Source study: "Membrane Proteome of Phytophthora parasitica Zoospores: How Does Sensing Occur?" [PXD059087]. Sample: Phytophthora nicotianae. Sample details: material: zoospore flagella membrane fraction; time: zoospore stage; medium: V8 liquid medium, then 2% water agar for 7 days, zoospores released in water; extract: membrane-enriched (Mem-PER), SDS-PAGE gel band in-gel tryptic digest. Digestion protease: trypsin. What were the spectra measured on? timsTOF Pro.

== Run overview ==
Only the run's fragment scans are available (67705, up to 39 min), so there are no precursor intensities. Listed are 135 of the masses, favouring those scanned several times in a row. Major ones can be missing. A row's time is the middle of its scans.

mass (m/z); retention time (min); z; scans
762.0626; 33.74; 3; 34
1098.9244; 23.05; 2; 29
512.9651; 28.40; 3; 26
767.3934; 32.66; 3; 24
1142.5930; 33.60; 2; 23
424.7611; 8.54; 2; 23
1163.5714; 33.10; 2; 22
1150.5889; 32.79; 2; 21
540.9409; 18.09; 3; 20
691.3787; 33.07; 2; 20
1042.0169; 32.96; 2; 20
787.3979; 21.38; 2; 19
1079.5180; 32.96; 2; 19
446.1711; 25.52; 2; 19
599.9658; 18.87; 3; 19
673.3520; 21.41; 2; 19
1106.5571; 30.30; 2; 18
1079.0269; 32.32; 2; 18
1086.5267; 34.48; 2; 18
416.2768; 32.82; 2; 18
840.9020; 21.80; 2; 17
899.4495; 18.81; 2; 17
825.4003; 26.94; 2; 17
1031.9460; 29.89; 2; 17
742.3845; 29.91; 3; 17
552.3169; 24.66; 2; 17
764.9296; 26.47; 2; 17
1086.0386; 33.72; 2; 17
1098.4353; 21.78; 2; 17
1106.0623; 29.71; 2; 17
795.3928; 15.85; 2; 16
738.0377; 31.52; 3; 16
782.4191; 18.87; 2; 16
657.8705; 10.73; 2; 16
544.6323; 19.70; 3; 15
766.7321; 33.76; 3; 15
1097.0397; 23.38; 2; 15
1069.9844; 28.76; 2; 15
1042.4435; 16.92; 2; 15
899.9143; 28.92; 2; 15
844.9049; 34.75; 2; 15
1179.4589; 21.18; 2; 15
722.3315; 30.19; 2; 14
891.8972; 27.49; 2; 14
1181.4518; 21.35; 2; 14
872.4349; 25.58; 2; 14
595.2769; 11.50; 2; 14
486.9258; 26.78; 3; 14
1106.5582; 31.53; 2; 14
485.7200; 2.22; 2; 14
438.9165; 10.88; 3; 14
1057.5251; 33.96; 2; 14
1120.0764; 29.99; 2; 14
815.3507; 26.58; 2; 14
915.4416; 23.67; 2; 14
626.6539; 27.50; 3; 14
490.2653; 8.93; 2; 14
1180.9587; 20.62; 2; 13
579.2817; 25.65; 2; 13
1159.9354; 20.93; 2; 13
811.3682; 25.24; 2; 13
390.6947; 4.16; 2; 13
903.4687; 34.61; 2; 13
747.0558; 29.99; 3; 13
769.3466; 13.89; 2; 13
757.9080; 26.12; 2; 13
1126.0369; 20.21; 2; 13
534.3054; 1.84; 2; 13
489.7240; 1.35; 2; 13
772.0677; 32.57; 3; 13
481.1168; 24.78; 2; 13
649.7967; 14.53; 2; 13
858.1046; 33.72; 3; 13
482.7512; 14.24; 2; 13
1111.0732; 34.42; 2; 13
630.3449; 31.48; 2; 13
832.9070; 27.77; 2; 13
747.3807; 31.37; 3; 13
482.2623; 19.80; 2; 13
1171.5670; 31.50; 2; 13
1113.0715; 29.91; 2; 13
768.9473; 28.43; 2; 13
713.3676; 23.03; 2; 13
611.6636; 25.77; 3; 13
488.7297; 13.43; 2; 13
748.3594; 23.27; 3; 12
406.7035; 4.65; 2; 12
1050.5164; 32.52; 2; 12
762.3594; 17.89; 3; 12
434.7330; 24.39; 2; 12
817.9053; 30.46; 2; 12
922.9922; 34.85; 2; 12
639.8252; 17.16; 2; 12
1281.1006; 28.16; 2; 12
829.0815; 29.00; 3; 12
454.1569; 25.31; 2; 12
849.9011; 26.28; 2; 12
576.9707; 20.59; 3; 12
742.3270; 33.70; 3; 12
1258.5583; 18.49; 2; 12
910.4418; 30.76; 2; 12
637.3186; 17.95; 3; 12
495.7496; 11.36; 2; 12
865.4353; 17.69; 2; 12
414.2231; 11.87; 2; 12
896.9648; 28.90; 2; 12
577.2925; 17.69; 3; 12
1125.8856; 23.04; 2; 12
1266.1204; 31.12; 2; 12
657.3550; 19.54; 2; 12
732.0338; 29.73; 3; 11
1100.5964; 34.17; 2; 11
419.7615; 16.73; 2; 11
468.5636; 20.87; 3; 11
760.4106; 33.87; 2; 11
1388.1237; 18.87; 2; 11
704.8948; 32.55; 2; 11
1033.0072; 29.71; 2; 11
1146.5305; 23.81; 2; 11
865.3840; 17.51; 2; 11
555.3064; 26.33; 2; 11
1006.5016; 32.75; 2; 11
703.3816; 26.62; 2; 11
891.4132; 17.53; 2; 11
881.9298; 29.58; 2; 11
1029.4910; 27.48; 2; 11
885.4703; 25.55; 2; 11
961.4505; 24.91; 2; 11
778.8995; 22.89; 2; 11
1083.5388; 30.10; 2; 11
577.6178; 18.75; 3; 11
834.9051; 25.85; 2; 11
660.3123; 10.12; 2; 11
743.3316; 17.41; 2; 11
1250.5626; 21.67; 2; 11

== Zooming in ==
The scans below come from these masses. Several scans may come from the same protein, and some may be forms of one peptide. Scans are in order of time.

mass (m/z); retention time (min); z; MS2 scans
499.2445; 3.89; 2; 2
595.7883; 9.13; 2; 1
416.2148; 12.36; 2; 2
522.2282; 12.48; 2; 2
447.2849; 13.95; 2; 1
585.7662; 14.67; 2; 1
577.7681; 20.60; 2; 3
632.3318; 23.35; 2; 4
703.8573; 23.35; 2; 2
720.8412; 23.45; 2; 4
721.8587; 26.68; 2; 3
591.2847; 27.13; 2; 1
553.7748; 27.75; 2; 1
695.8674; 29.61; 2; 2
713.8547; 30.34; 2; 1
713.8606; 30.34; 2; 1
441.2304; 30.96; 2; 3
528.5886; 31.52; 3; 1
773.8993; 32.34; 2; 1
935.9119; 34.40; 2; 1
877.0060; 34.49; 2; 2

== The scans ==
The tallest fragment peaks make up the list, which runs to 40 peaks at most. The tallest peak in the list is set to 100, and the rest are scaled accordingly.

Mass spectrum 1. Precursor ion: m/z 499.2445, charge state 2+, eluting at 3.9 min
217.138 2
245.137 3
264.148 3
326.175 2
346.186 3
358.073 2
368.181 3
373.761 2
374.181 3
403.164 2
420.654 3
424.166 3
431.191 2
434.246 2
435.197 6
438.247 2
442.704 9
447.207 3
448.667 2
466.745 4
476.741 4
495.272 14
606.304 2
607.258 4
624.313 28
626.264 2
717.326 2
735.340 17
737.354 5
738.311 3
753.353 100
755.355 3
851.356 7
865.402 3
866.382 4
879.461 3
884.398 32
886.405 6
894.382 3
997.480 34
Call: LMEEGGPHK
Conf.: 99%
Other possibilities: none close
Fragment ions: [(217.138, "a2"), (245.137, "b2"), (346.186, "a3"), (368.181, "y7-H2O(2+)"), (374.181, "b3"), (438.247, "y4"), (442.704, "y8(2+)"), (495.272, "y5"), (606.304, "y6-H2O"), (624.313, "y6"), (735.340, "y7-H2O"), (753.353, "y7"), (851.356, "b8"), (866.382, "y8-H2O"), (884.398, "y8"), (997.480, "precursor")]

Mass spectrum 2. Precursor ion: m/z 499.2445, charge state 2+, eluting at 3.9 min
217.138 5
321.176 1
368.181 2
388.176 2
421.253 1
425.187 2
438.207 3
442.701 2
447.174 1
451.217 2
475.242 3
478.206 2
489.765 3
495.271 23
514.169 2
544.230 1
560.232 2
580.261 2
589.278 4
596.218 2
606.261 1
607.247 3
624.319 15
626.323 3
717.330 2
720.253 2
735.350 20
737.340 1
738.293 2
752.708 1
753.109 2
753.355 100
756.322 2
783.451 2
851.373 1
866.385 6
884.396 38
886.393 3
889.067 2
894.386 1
Same precursor as scan 1 and at about the same time. The peaks in common include scan 1's b8, y5, y6, y7, y8 and y8(2+).
Call: LMEEGGPHK
Conf.: 99%
Other possibilities: none close
Fragment ions: [(217.138, "a2"), (442.701, "y8(2+)"), (495.271, "y5"), (624.319, "y6"), (735.350, "y7-H2O"), (753.355, "y7"), (851.373, "b8"), (866.385, "y8-H2O"), (884.396, "y8")]

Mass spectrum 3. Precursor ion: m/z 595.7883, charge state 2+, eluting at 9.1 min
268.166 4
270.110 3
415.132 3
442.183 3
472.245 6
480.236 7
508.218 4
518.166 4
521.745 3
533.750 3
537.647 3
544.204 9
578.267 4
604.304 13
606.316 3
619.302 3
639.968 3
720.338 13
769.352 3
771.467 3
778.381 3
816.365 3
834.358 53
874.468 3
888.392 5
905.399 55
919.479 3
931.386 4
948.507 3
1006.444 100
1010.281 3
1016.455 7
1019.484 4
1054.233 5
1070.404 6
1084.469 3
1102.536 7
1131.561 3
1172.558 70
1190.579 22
Call: ALTADDQDSVR
Conf.: 99%
Other possibilities: none close
Fragment ions: [(268.166, "b3-H2O"), (472.245, "b5"), (604.304, "y5"), (834.358, "y7"), (905.399, "y8"), (1006.444, "y9"), (1016.455, "b10")]

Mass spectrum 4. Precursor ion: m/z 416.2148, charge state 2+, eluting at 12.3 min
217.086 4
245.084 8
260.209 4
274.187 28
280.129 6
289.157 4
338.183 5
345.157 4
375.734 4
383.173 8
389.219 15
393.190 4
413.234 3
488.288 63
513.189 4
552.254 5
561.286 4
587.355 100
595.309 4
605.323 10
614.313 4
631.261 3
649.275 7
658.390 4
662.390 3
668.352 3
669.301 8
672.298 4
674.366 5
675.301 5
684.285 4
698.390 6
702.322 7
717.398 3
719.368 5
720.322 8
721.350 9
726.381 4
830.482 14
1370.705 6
Call: DEVVDVR
Conf.: 80%
Other possibilities: none close
Fragment ions: [(217.086, "a2"), (274.187, "y2"), (389.219, "y3"), (488.288, "y4"), (587.355, "y5"), (698.390, "y6-H2O")]

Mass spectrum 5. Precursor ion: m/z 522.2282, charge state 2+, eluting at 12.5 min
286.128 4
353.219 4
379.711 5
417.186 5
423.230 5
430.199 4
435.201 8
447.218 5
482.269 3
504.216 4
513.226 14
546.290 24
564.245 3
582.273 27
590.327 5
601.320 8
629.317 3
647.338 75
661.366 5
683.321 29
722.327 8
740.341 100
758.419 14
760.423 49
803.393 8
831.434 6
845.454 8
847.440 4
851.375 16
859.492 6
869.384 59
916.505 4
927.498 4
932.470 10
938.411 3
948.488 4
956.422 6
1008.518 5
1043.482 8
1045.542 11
Call: SSEGTFEMR
Conf.: 99%
Other possibilities: none close
Fragment ions: [(435.201, "y3"), (513.226, "precursor-H2O(2+)"), (582.273, "y4"), (683.321, "y5"), (722.327, "y6-H2O"), (740.341, "y6"), (851.375, "y7-H2O"), (869.384, "y7"), (938.411, "y8-H2O"), (956.422, "y8")]

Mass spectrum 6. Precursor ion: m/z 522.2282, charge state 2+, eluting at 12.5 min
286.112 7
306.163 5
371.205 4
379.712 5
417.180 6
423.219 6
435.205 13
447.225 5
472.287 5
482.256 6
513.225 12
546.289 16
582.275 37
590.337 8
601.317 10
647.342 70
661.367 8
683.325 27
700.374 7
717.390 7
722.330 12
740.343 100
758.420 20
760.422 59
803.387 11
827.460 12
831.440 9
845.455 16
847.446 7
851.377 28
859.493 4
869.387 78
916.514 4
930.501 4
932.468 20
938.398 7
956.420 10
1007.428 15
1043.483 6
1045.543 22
Same precursor as scan 5 and at about the same time. Shared peaks include scan 5's y3, y4, y5, y6, y7 and y8.
Call: SSEGTFEMR
Conf.: 99%
Other possibilities: none close
Fragment ions: [(306.163, "y2"), (435.205, "y3"), (513.225, "precursor-H2O(2+)"), (582.275, "y4"), (683.325, "y5"), (722.330, "y6-H2O"), (740.343, "y6"), (851.377, "y7-H2O"), (869.387, "y7"), (956.420, "y8")]

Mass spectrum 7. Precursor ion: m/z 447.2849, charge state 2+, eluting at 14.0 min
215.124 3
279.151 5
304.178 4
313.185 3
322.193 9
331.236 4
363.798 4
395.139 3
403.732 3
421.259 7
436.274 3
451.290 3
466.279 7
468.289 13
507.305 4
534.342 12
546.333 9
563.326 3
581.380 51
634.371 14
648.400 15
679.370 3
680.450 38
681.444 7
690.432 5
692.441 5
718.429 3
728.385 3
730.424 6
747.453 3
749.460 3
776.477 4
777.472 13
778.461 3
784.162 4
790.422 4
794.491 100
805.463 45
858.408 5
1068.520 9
Call: VNVLHALK
Conf.: 99%
Other possibilities: none close
Fragment ions: [(313.185, "b3"), (331.236, "y3"), (421.259, "int VLHA"), (468.289, "y4"), (563.326, "b5"), (581.380, "y5"), (634.371, "b6"), (680.450, "y6"), (730.424, "b7-NH3"), (747.453, "b7"), (777.472, "y7-NH3"), (794.491, "y7")]

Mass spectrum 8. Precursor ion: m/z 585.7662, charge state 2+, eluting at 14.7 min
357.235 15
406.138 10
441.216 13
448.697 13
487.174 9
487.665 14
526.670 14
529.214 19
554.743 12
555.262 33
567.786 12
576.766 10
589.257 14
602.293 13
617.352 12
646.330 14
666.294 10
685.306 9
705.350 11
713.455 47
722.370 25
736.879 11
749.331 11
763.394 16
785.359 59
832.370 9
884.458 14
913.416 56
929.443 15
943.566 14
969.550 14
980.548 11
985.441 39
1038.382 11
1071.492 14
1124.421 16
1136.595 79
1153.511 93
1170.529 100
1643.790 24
Call: WAQTEFGGM[+15.9949]K
Conf.: 60%
Other possibilities: none close
Fragment ions: [(448.697, "y8-NH3(2+)"), (555.262, "y5"), (576.766, "precursor-H2O(2+)"), (666.294, "y6-H2O"), (785.359, "y7"), (913.416, "y8"), (1170.529, "precursor")]

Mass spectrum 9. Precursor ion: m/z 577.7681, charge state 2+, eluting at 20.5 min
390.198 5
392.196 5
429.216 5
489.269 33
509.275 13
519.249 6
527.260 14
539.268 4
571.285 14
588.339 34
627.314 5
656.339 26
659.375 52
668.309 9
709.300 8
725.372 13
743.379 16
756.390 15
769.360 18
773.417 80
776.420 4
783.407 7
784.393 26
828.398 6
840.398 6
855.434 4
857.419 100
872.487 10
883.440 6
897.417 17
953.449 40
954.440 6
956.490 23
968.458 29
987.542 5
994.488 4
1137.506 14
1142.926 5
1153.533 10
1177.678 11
Call: WAQTEFGGMK
Conf.: 90%
Other possibilities: none close
Fragment ions: [(392.196, "y4"), (539.268, "y5"), (668.309, "y6"), (769.360, "y7"), (897.417, "y8"), (968.458, "y9")]
Probably co-isolated: KPAPDFSNVNAVVNEK/3 at m/z 576.97, with y3 390.198, y4 489.269, b5 509.275, y5 588.339, b6 656.339, y6 659.375, b7 743.379, y7 773.417, b8 857.419, y8 872.487, b9 956.490

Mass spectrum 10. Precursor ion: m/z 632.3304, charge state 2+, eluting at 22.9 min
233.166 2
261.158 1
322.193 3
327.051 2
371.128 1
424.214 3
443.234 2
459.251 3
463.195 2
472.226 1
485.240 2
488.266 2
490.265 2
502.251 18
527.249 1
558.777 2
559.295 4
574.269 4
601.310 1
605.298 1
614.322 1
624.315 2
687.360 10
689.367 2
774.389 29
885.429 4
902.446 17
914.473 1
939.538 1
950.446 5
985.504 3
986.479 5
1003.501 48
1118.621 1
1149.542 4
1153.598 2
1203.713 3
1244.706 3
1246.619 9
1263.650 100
Call: FITQSLDHFR
Conf.: 99%
Other possibilities: none close
Fragment ions: [(233.166, "a2"), (261.158, "b2"), (322.193, "y2"), (459.251, "y3"), (490.265, "b4"), (502.251, "y8(2+)"), (559.295, "b5-H2O"), (574.269, "y4"), (687.360, "y5"), (774.389, "y6"), (885.429, "y7-NH3"), (902.446, "y7"), (985.504, "y8-H2O"), (986.479, "y8-NH3"), (1003.501, "y8"), (1263.650, "precursor")]

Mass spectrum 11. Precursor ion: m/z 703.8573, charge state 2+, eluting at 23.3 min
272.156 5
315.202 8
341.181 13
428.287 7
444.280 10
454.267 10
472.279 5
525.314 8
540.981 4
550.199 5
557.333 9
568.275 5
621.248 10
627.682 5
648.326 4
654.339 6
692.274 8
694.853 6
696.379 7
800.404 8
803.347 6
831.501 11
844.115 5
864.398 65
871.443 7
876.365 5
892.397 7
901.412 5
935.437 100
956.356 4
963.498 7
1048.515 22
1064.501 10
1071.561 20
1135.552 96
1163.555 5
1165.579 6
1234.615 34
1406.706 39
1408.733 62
Call: TAVSIAC[+57.0215]M[+15.9949]ELAPK
Conf.: 99%
Other possibilities: none close
Fragment ions: [(272.156, "b3"), (315.202, "y3"), (341.181, "b4-H2O"), (428.287, "y4"), (444.280, "a5"), (454.267, "b5-H2O"), (472.279, "b5"), (550.199, "int C[+57.0215]M[+15.9949]EL"), (557.333, "y5"), (568.275, "y10(2+)"), (694.853, "precursor-H2O(2+)"), (800.404, "y7-CH4SO"), (864.398, "y7"), (935.437, "y8"), (1048.515, "y9"), (1135.552, "y10"), (1163.555, "b11"), (1234.615, "y11"), (1406.706, "precursor")]

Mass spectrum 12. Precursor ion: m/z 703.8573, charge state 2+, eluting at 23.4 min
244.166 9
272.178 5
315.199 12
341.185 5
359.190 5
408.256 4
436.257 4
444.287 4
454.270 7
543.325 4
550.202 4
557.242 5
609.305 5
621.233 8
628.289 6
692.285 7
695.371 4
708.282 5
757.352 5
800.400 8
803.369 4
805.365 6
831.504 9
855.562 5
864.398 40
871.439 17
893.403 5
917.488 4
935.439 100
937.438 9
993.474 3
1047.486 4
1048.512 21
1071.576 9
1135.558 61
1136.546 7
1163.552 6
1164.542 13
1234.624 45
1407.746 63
Same precursor as scan 11 and at about the same time. Recurring here: that scan's b11, y3, y7, y8, y9, y10 and y11.
Call: TAVSIAC[+57.0215]M[+15.9949]ELAPK
Conf.: 99%
Other possibilities: none close
Fragment ions: [(244.166, "y2"), (315.199, "y3"), (341.185, "b4-H2O"), (359.190, "b4"), (454.270, "b5-H2O"), (550.202, "int C[+57.0215]M[+15.9949]EL"), (609.305, "y11-NH3(2+)"), (800.400, "y7-CH4SO"), (864.398, "y7"), (871.439, "y8-CH4SO"), (935.439, "y8"), (1048.512, "y9"), (1135.558, "y10"), (1163.552, "b11"), (1234.624, "y11")]

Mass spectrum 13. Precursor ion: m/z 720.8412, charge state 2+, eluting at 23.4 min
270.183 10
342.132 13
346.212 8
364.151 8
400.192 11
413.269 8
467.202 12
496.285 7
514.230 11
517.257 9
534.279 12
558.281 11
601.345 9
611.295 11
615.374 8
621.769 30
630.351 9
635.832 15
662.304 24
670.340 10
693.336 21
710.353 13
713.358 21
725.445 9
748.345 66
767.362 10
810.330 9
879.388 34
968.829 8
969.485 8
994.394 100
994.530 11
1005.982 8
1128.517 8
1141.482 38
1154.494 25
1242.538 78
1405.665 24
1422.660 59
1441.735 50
Call: VVTFDMSEDAGAAK
Conf.: 90%
Other possibilities: none close
Fragment ions: [(346.212, "y4"), (364.151, "int TFD"), (621.769, "y12(2+)"), (662.304, "y13-H2O(2+)"), (693.336, "b6"), (748.345, "y8"), (879.388, "y9"), (1141.482, "y11"), (1242.538, "y12")]

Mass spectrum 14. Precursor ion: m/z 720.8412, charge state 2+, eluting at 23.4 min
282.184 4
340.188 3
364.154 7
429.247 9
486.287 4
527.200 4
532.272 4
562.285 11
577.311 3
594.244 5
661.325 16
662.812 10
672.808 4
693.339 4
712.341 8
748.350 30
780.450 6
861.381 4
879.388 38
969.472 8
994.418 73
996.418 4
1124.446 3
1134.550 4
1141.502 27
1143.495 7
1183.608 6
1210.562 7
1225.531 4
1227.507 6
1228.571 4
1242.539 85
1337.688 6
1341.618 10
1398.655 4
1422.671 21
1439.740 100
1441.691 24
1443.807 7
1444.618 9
The same precursor as scan 13 and at about the same time. Recurring here: that scan's b6, y8, y9, y11 and y12.
Call: VVTFDMSEDAGAAK
Conf.: 99%
Other possibilities: none close
Fragment ions: [(282.184, "b3-H2O"), (364.154, "int TFD"), (429.247, "b4-H2O"), (532.272, "y6"), (562.285, "b5"), (661.325, "y7"), (693.339, "b6"), (712.341, "precursor-NH3(2+)"), (748.350, "y8"), (861.381, "y9-H2O"), (879.388, "y9"), (994.418, "y10"), (1124.446, "y11-NH3"), (1141.502, "y11"), (1225.531, "y12-NH3"), (1242.539, "y12"), (1341.618, "y13")]

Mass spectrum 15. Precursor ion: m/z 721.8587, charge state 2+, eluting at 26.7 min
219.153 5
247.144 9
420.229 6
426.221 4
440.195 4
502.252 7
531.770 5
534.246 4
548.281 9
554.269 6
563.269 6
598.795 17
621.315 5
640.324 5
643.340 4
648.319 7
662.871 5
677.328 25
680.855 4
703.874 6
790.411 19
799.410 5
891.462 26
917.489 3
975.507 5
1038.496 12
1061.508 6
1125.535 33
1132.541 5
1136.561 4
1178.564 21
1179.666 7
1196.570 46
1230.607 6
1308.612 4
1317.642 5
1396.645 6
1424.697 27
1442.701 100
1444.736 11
Call: FVASM[+15.9949]TLEQLC[+57.0215]K
Conf.: 99%
Other possibilities: none close
Fragment ions: [(219.153, "a2"), (247.144, "b2"), (420.229, "y3"), (534.246, "b5-H2O"), (548.281, "y4"), (554.269, "y9-H2O(2+)"), (563.269, "y9(2+)"), (598.795, "y10(2+)"), (648.319, "y11(2+)"), (677.328, "y5"), (790.411, "y6"), (891.462, "y7"), (1038.496, "y8"), (1125.535, "y9"), (1136.561, "b10"), (1178.564, "y10-H2O"), (1196.570, "y10"), (1442.701, "precursor")]

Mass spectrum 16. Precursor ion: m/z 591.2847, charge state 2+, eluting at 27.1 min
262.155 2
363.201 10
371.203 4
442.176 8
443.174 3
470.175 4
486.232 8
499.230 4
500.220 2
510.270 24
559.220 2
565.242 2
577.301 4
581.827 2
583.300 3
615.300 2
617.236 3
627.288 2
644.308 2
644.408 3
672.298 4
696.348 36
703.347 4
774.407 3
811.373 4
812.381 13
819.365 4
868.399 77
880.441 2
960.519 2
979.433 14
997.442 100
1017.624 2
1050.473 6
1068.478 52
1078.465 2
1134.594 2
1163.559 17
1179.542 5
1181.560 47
Call: LAEGDWFTSR
Conf.: 99%
Other possibilities: none close
Fragment ions: [(262.155, "y2"), (363.201, "y3"), (499.230, "y8(2+)"), (510.270, "y4"), (644.308, "a6"), (672.298, "b6"), (696.348, "y5"), (811.373, "y6"), (819.365, "b7"), (868.399, "y7"), (979.433, "y8-H2O"), (997.442, "y8"), (1050.473, "y9-H2O"), (1068.478, "y9"), (1181.560, "precursor")]

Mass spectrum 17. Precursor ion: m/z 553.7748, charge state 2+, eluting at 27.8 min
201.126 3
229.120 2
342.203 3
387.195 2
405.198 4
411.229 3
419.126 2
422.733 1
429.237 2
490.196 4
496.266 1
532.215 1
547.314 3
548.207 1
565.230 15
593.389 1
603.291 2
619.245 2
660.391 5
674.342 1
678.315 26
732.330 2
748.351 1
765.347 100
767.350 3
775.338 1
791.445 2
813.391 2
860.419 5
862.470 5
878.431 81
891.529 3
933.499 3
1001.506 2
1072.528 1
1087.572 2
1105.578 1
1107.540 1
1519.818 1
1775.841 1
Call: DLLSLC[+57.0215]EEK
Conf.: 99%
Other possibilities: none close
Fragment ions: [(201.126, "a2"), (229.120, "b2"), (342.203, "b3"), (405.198, "y3"), (411.229, "b4-H2O"), (419.126, "int C[+57.0215]EE"), (429.237, "b4"), (490.196, "int SLC[+57.0215]E"), (496.266, "y8(2+)"), (548.207, "y4-NH3"), (565.230, "y4"), (678.315, "y5"), (765.347, "y6"), (813.391, "b7-H2O"), (860.419, "y7-H2O"), (878.431, "y7")]

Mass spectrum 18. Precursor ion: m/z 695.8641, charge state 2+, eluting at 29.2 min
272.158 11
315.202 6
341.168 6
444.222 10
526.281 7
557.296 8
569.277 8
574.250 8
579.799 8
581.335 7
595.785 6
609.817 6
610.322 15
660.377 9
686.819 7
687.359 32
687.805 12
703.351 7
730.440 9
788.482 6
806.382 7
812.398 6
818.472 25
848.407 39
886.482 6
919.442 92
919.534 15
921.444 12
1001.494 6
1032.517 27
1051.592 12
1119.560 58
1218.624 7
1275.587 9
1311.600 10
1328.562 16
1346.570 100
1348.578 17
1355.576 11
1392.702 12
Compared with scan 11, the neutral mass is about 15.99 Da lighter. The peaks in common include that scan's b3 and y3. Moved by the same mass: scan 11's y7 to 848.407, y8 to 919.442, y9 to 1032.517, y10 to 1119.560, y11 to 1218.624.
Call: TAVSIAC[+57.0215]MELAPK
Conf.: 99%
Other possibilities: none close
Fragment ions: [(272.158, "b3"), (315.202, "y3"), (609.817, "y11(2+)"), (703.351, "b7"), (848.407, "y7"), (919.442, "y8"), (1032.517, "y9"), (1119.560, "y10"), (1218.624, "y11")]

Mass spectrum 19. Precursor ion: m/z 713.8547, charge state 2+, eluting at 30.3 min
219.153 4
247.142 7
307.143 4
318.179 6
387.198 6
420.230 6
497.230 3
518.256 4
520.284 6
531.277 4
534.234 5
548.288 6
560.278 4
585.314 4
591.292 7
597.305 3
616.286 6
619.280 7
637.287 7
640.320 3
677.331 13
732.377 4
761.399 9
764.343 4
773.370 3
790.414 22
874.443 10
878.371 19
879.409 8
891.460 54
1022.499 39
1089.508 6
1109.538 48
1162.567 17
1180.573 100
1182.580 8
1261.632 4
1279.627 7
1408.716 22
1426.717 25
Compared with scan 15, the neutral mass is about 16.01 Da lighter. The peaks in common include scan 15's b2, y3, y4, y5, y6 and y7. Moved by the same mass, divided by the ion's charge: scan 15's y8 to 1022.499, y9 to 1109.538, y10 to 1180.573, y11(2+) to 640.320.
Call: FVASMTLEQLC[+57.0215]K
Conf.: 99%
Other possibilities: none close
Fragment ions: [(219.153, "a2"), (247.142, "b2"), (307.143, "y2"), (318.179, "b3"), (387.198, "b4-H2O"), (420.230, "y3"), (548.288, "y4"), (619.280, "b6-H2O"), (640.320, "y11(2+)"), (677.331, "y5"), (732.377, "b7-H2O"), (790.414, "y6"), (874.443, "y7-NH3"), (891.460, "y7"), (1022.499, "y8"), (1109.538, "y9"), (1162.567, "y10-H2O"), (1180.573, "y10"), (1261.632, "y11-H2O"), (1279.627, "y11")]

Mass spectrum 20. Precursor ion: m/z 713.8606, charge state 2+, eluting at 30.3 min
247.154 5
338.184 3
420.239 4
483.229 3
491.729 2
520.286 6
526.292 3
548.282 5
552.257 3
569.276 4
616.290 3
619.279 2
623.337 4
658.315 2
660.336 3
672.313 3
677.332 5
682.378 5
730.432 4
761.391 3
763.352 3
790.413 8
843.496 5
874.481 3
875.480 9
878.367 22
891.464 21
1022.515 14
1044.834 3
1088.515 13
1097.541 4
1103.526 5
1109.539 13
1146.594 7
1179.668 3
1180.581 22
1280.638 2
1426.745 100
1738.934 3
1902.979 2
The same precursor as scan 19 and at about the same time. Shared peaks include that scan's y4, y5, y6, y7, y8, y9 and y10.
Call: FVASMTLEQLC[+57.0215]K
Conf.: 99%
Other possibilities: none close
Fragment ions: [(548.282, "y4"), (619.279, "b6-H2O"), (677.332, "y5"), (790.413, "y6"), (891.464, "y7"), (1022.515, "y8"), (1103.526, "b10-NH3"), (1109.539, "y9"), (1180.581, "y10")]

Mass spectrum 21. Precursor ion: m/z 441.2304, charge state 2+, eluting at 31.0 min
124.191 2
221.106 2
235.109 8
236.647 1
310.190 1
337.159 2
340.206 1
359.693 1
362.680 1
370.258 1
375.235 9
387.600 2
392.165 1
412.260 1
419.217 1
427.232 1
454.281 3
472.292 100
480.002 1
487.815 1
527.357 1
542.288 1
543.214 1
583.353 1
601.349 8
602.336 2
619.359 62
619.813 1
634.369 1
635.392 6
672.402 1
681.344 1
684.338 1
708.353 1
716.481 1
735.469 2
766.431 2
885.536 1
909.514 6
Call: DFFPLSR
Conf.: 99%
Other possibilities: none close
Fragment ions: [(235.109, "a2"), (236.647, "y4(2+)"), (375.235, "y3"), (392.165, "b3-H2O"), (454.281, "y4-H2O"), (472.292, "y4"), (601.349, "y5-H2O"), (602.336, "y5-NH3"), (619.359, "y5"), (766.431, "y6")]

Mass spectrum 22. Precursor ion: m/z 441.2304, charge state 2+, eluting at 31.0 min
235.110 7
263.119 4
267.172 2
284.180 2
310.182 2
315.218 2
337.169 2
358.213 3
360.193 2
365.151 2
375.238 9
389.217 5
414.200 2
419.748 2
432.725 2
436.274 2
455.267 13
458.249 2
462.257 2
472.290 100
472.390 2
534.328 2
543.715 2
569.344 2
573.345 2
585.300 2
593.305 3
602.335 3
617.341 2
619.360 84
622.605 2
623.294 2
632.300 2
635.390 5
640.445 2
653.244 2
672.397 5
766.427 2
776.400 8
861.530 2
Same precursor as scan 21 and at about the same time. Shared peaks include scan 21's y3, y4, y5 and y6.
Call: DFFPLSR
Conf.: 98%
Other possibilities: none close
Fragment ions: [(235.110, "a2"), (310.182, "y5(2+)"), (358.213, "y3-NH3"), (375.238, "y3"), (455.267, "y4-NH3"), (472.290, "y4"), (602.335, "y5-NH3"), (619.360, "y5"), (766.427, "y6")]

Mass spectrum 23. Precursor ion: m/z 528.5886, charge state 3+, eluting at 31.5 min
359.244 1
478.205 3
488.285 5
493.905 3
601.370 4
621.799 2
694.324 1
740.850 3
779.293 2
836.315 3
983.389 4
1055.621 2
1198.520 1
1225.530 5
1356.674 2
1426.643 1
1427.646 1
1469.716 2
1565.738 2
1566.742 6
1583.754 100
Call: NNINVEGGFIEIAR, carrying a calcium ion in place of two protons (+37.947 Da) at an undetermined site
Conf.: 90%
Other possibilities: none close
Fragment ions: [(359.244, "y3"), (488.285, "y4"), (601.370, "y5"), (621.799, "y11(2+)"), (779.293, "b7"), (836.315, "b8"), (983.389, "b9"), (1225.530, "b11"), (1469.716, "y13"), (1583.754, "precursor")]

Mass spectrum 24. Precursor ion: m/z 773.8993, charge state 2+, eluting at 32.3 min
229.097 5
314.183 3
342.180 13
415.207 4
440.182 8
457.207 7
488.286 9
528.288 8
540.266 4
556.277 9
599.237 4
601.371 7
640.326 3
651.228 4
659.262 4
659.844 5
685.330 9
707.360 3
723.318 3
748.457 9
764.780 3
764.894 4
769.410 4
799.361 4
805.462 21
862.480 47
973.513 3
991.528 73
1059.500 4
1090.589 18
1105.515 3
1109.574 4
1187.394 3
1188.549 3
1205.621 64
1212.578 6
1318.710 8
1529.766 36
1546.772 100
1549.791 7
Relative to scan 23, the neutral mass is about 36.96 Da lighter. The peaks in common include scan 23's y4 and y5. Moved by the same mass: scan 23's b8 to 799.361, b11 to 1188.549.
Call: NNIN[+0.9840]VEGGFIEIAR
Conf.: 99%
Other possibilities: none close
Fragment ions: [(229.097, "b2"), (314.183, "a3"), (342.180, "b3"), (440.182, "b4-NH3"), (457.207, "b4"), (488.286, "y4"), (556.277, "b5"), (601.371, "y5"), (764.894, "precursor-H2O(2+)"), (799.361, "b8"), (805.462, "y7"), (862.480, "y8"), (973.513, "y9-H2O"), (991.528, "y9"), (1090.589, "y10"), (1188.549, "b11"), (1205.621, "y11"), (1318.710, "y12")]

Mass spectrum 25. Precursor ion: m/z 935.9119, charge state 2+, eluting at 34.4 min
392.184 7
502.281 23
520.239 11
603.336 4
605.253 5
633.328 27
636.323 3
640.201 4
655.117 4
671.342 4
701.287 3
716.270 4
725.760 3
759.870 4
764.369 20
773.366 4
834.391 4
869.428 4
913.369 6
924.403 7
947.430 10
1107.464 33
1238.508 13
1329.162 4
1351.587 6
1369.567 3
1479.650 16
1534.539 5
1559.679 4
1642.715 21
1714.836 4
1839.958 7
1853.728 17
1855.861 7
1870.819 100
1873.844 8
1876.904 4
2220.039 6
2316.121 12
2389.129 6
Call: DLYQLMC[+57.0215]NDDTPMVR
Conf.: 99%
Other possibilities: none close
Fragment ions: [(392.184, "b3"), (502.281, "y4"), (520.239, "b4"), (603.336, "y5"), (633.328, "b5"), (764.369, "b6"), (924.403, "b7"), (947.430, "y8"), (1107.464, "y9"), (1238.508, "y10"), (1351.587, "y11"), (1479.650, "y12"), (1642.715, "y13"), (1870.819, "precursor")]

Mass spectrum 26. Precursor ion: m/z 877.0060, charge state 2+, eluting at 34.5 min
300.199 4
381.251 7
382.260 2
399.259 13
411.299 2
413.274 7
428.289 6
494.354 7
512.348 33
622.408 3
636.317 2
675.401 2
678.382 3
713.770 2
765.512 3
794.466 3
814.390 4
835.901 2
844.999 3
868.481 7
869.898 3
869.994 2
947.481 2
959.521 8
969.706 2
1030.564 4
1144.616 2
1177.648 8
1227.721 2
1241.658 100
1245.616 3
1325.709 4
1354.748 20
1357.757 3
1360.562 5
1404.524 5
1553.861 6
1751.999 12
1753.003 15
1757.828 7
Call: VVTVLPNAGDIM[+15.9949]VPLAK
Conf.: 90%
Other possibilities: none close
Fragment ions: [(381.251, "b4-H2O"), (399.259, "b4"), (413.274, "int VTVL"), (428.289, "y4"), (512.348, "b5"), (794.466, "b8"), (844.999, "precursor-CH4SO(2+)"), (868.481, "precursor-NH3(2+)"), (959.521, "y9"), (1030.564, "y10"), (1144.616, "y11"), (1241.658, "y12"), (1325.709, "b13"), (1354.748, "y13"), (1753.003, "precursor")]

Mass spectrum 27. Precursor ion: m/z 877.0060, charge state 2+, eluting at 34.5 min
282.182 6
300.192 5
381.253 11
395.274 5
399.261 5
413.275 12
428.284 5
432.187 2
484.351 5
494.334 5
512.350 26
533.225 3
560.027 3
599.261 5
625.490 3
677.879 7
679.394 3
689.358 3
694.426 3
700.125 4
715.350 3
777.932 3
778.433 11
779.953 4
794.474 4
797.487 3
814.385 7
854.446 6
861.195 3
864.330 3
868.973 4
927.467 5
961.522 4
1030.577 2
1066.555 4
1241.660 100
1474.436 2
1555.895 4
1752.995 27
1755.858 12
The same precursor as scan 26 and at about the same time. The peaks in common include that scan's b4, b5, b8, y4, y10 and y12.
Call: VVTVLPNAGDIM[+15.9949]VPLAK
Conf.: 90%
Other possibilities: none close
Fragment ions: [(282.182, "b3-H2O"), (300.192, "b3"), (381.253, "b4-H2O"), (399.261, "b4"), (413.275, "int VTVL"), (428.284, "y4"), (484.351, "a5"), (494.334, "b5-H2O"), (512.350, "b5"), (677.879, "y13(2+)"), (777.932, "y15(2+)"), (794.474, "b8"), (1030.577, "y10"), (1241.660, "y12"), (1752.995, "precursor")]

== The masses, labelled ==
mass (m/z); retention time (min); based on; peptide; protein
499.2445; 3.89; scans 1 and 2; LMEEGGPHK; Ras-related protein Rab-1 (W2GLB2)
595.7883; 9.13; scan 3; ALTADDQDSVR; Serine/threonine-protein phosphatase 2A 65 kDa regulatory subunit A gamma isoform (W2KR77)
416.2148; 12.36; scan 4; DEVVDVR (uncertain); Serine/threonine-protein phosphatase 2A 65 kDa regulatory subunit A gamma isoform (W2KR77), if the peptide is right
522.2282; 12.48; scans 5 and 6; SSEGTFEMR; Lysosomal Pro-X carboxypeptidase (A0A0W8D7M9)
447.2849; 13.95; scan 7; VNVLHALK; Serine/threonine-protein phosphatase 2A 65 kDa regulatory subunit A gamma isoform (W2KR77)
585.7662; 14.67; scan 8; WAQTEFGGM[+15.9949]K (uncertain); Lysosomal Pro-X carboxypeptidase (A0A0W8D7M9), if the peptide is right
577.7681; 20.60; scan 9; WAQTEFGGMK; Lysosomal Pro-X carboxypeptidase (A0A0W8D7M9)
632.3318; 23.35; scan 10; FITQSLDHFR; Lysosomal Pro-X carboxypeptidase (A0A0W8D7M9)
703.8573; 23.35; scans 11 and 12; TAVSIAC[+57.0215]M[+15.9949]ELAPK; Serine/threonine-protein phosphatase 2A 65 kDa regulatory subunit A gamma isoform (W2KR77)
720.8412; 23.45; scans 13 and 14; VVTFDMSEDAGAAK; Lysosomal Pro-X carboxypeptidase (A0A0W8D7M9)
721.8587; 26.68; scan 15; FVASM[+15.9949]TLEQLC[+57.0215]K; Serine/threonine-protein phosphatase 2A 65 kDa regulatory subunit A gamma isoform (W2KR77)
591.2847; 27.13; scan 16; LAEGDWFTSR; Serine/threonine-protein phosphatase 2A 65 kDa regulatory subunit A gamma isoform (W2KR77)
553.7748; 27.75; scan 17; DLLSLC[+57.0215]EEK; Lysosomal Pro-X carboxypeptidase (A0A0W8D7M9)
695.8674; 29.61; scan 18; TAVSIAC[+57.0215]MELAPK; Serine/threonine-protein phosphatase 2A 65 kDa regulatory subunit A gamma isoform (W2KR77)
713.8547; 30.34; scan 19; FVASMTLEQLC[+57.0215]K; Serine/threonine-protein phosphatase 2A 65 kDa regulatory subunit A gamma isoform (W2KR77)
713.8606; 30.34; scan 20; FVASMTLEQLC[+57.0215]K; Serine/threonine-protein phosphatase 2A 65 kDa regulatory subunit A gamma isoform (W2KR77)
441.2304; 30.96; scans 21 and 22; DFFPLSR; Serine/threonine-protein phosphatase 2A 65 kDa regulatory subunit A gamma isoform (W2KR77)
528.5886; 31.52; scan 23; NNINVEGGFIEIAR with a calcium ion in place of two protons (+37.947 Da) (unlocalised); Ras-related protein Rab-1 (W2GLB2)
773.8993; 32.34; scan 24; NNIN[+0.9840]VEGGFIEIAR; Ras-related protein Rab-1 (W2GLB2)
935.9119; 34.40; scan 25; DLYQLMC[+57.0215]NDDTPMVR; Serine/threonine-protein phosphatase 2A 65 kDa regulatory subunit A gamma isoform (W2KR77)
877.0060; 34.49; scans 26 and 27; VVTVLPNAGDIM[+15.9949]VPLAK; Serine/threonine-protein phosphatase 2A 65 kDa regulatory subunit A gamma isoform (W2KR77)

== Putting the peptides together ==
- Scans 1, 2, 23 and 24: 2 peptides of Ras-related protein Rab-1 (AM587_10017679, W2GLB2). These scans cover residues 157-170 and 176-184 of its 202 residues.
- Scans 3, 7, 11, 12, 15, 16, 18, 19, 20, 21, 22, 25, 26 and 27: 8 peptides of Serine/threonine-protein phosphatase 2A 65 kDa regulatory subunit A gamma isoform (AM587_10004759, W2KR77). These scans cover residues 110-126, 128-137, 162-176, 205-215, 260-266, 333-345, 488-495 and 527-538 of its 577 residues. Scan 4 may belong here too.
- Scans 5, 6, 9, 10, 13, 14 and 17: 5 peptides of Lysosomal Pro-X carboxypeptidase (AM587_10011669, A0A0W8D7M9). These scans cover residues 132-150, 155-163, 313-326 and 521-530 of its 616 residues. Scan 8 may belong here too.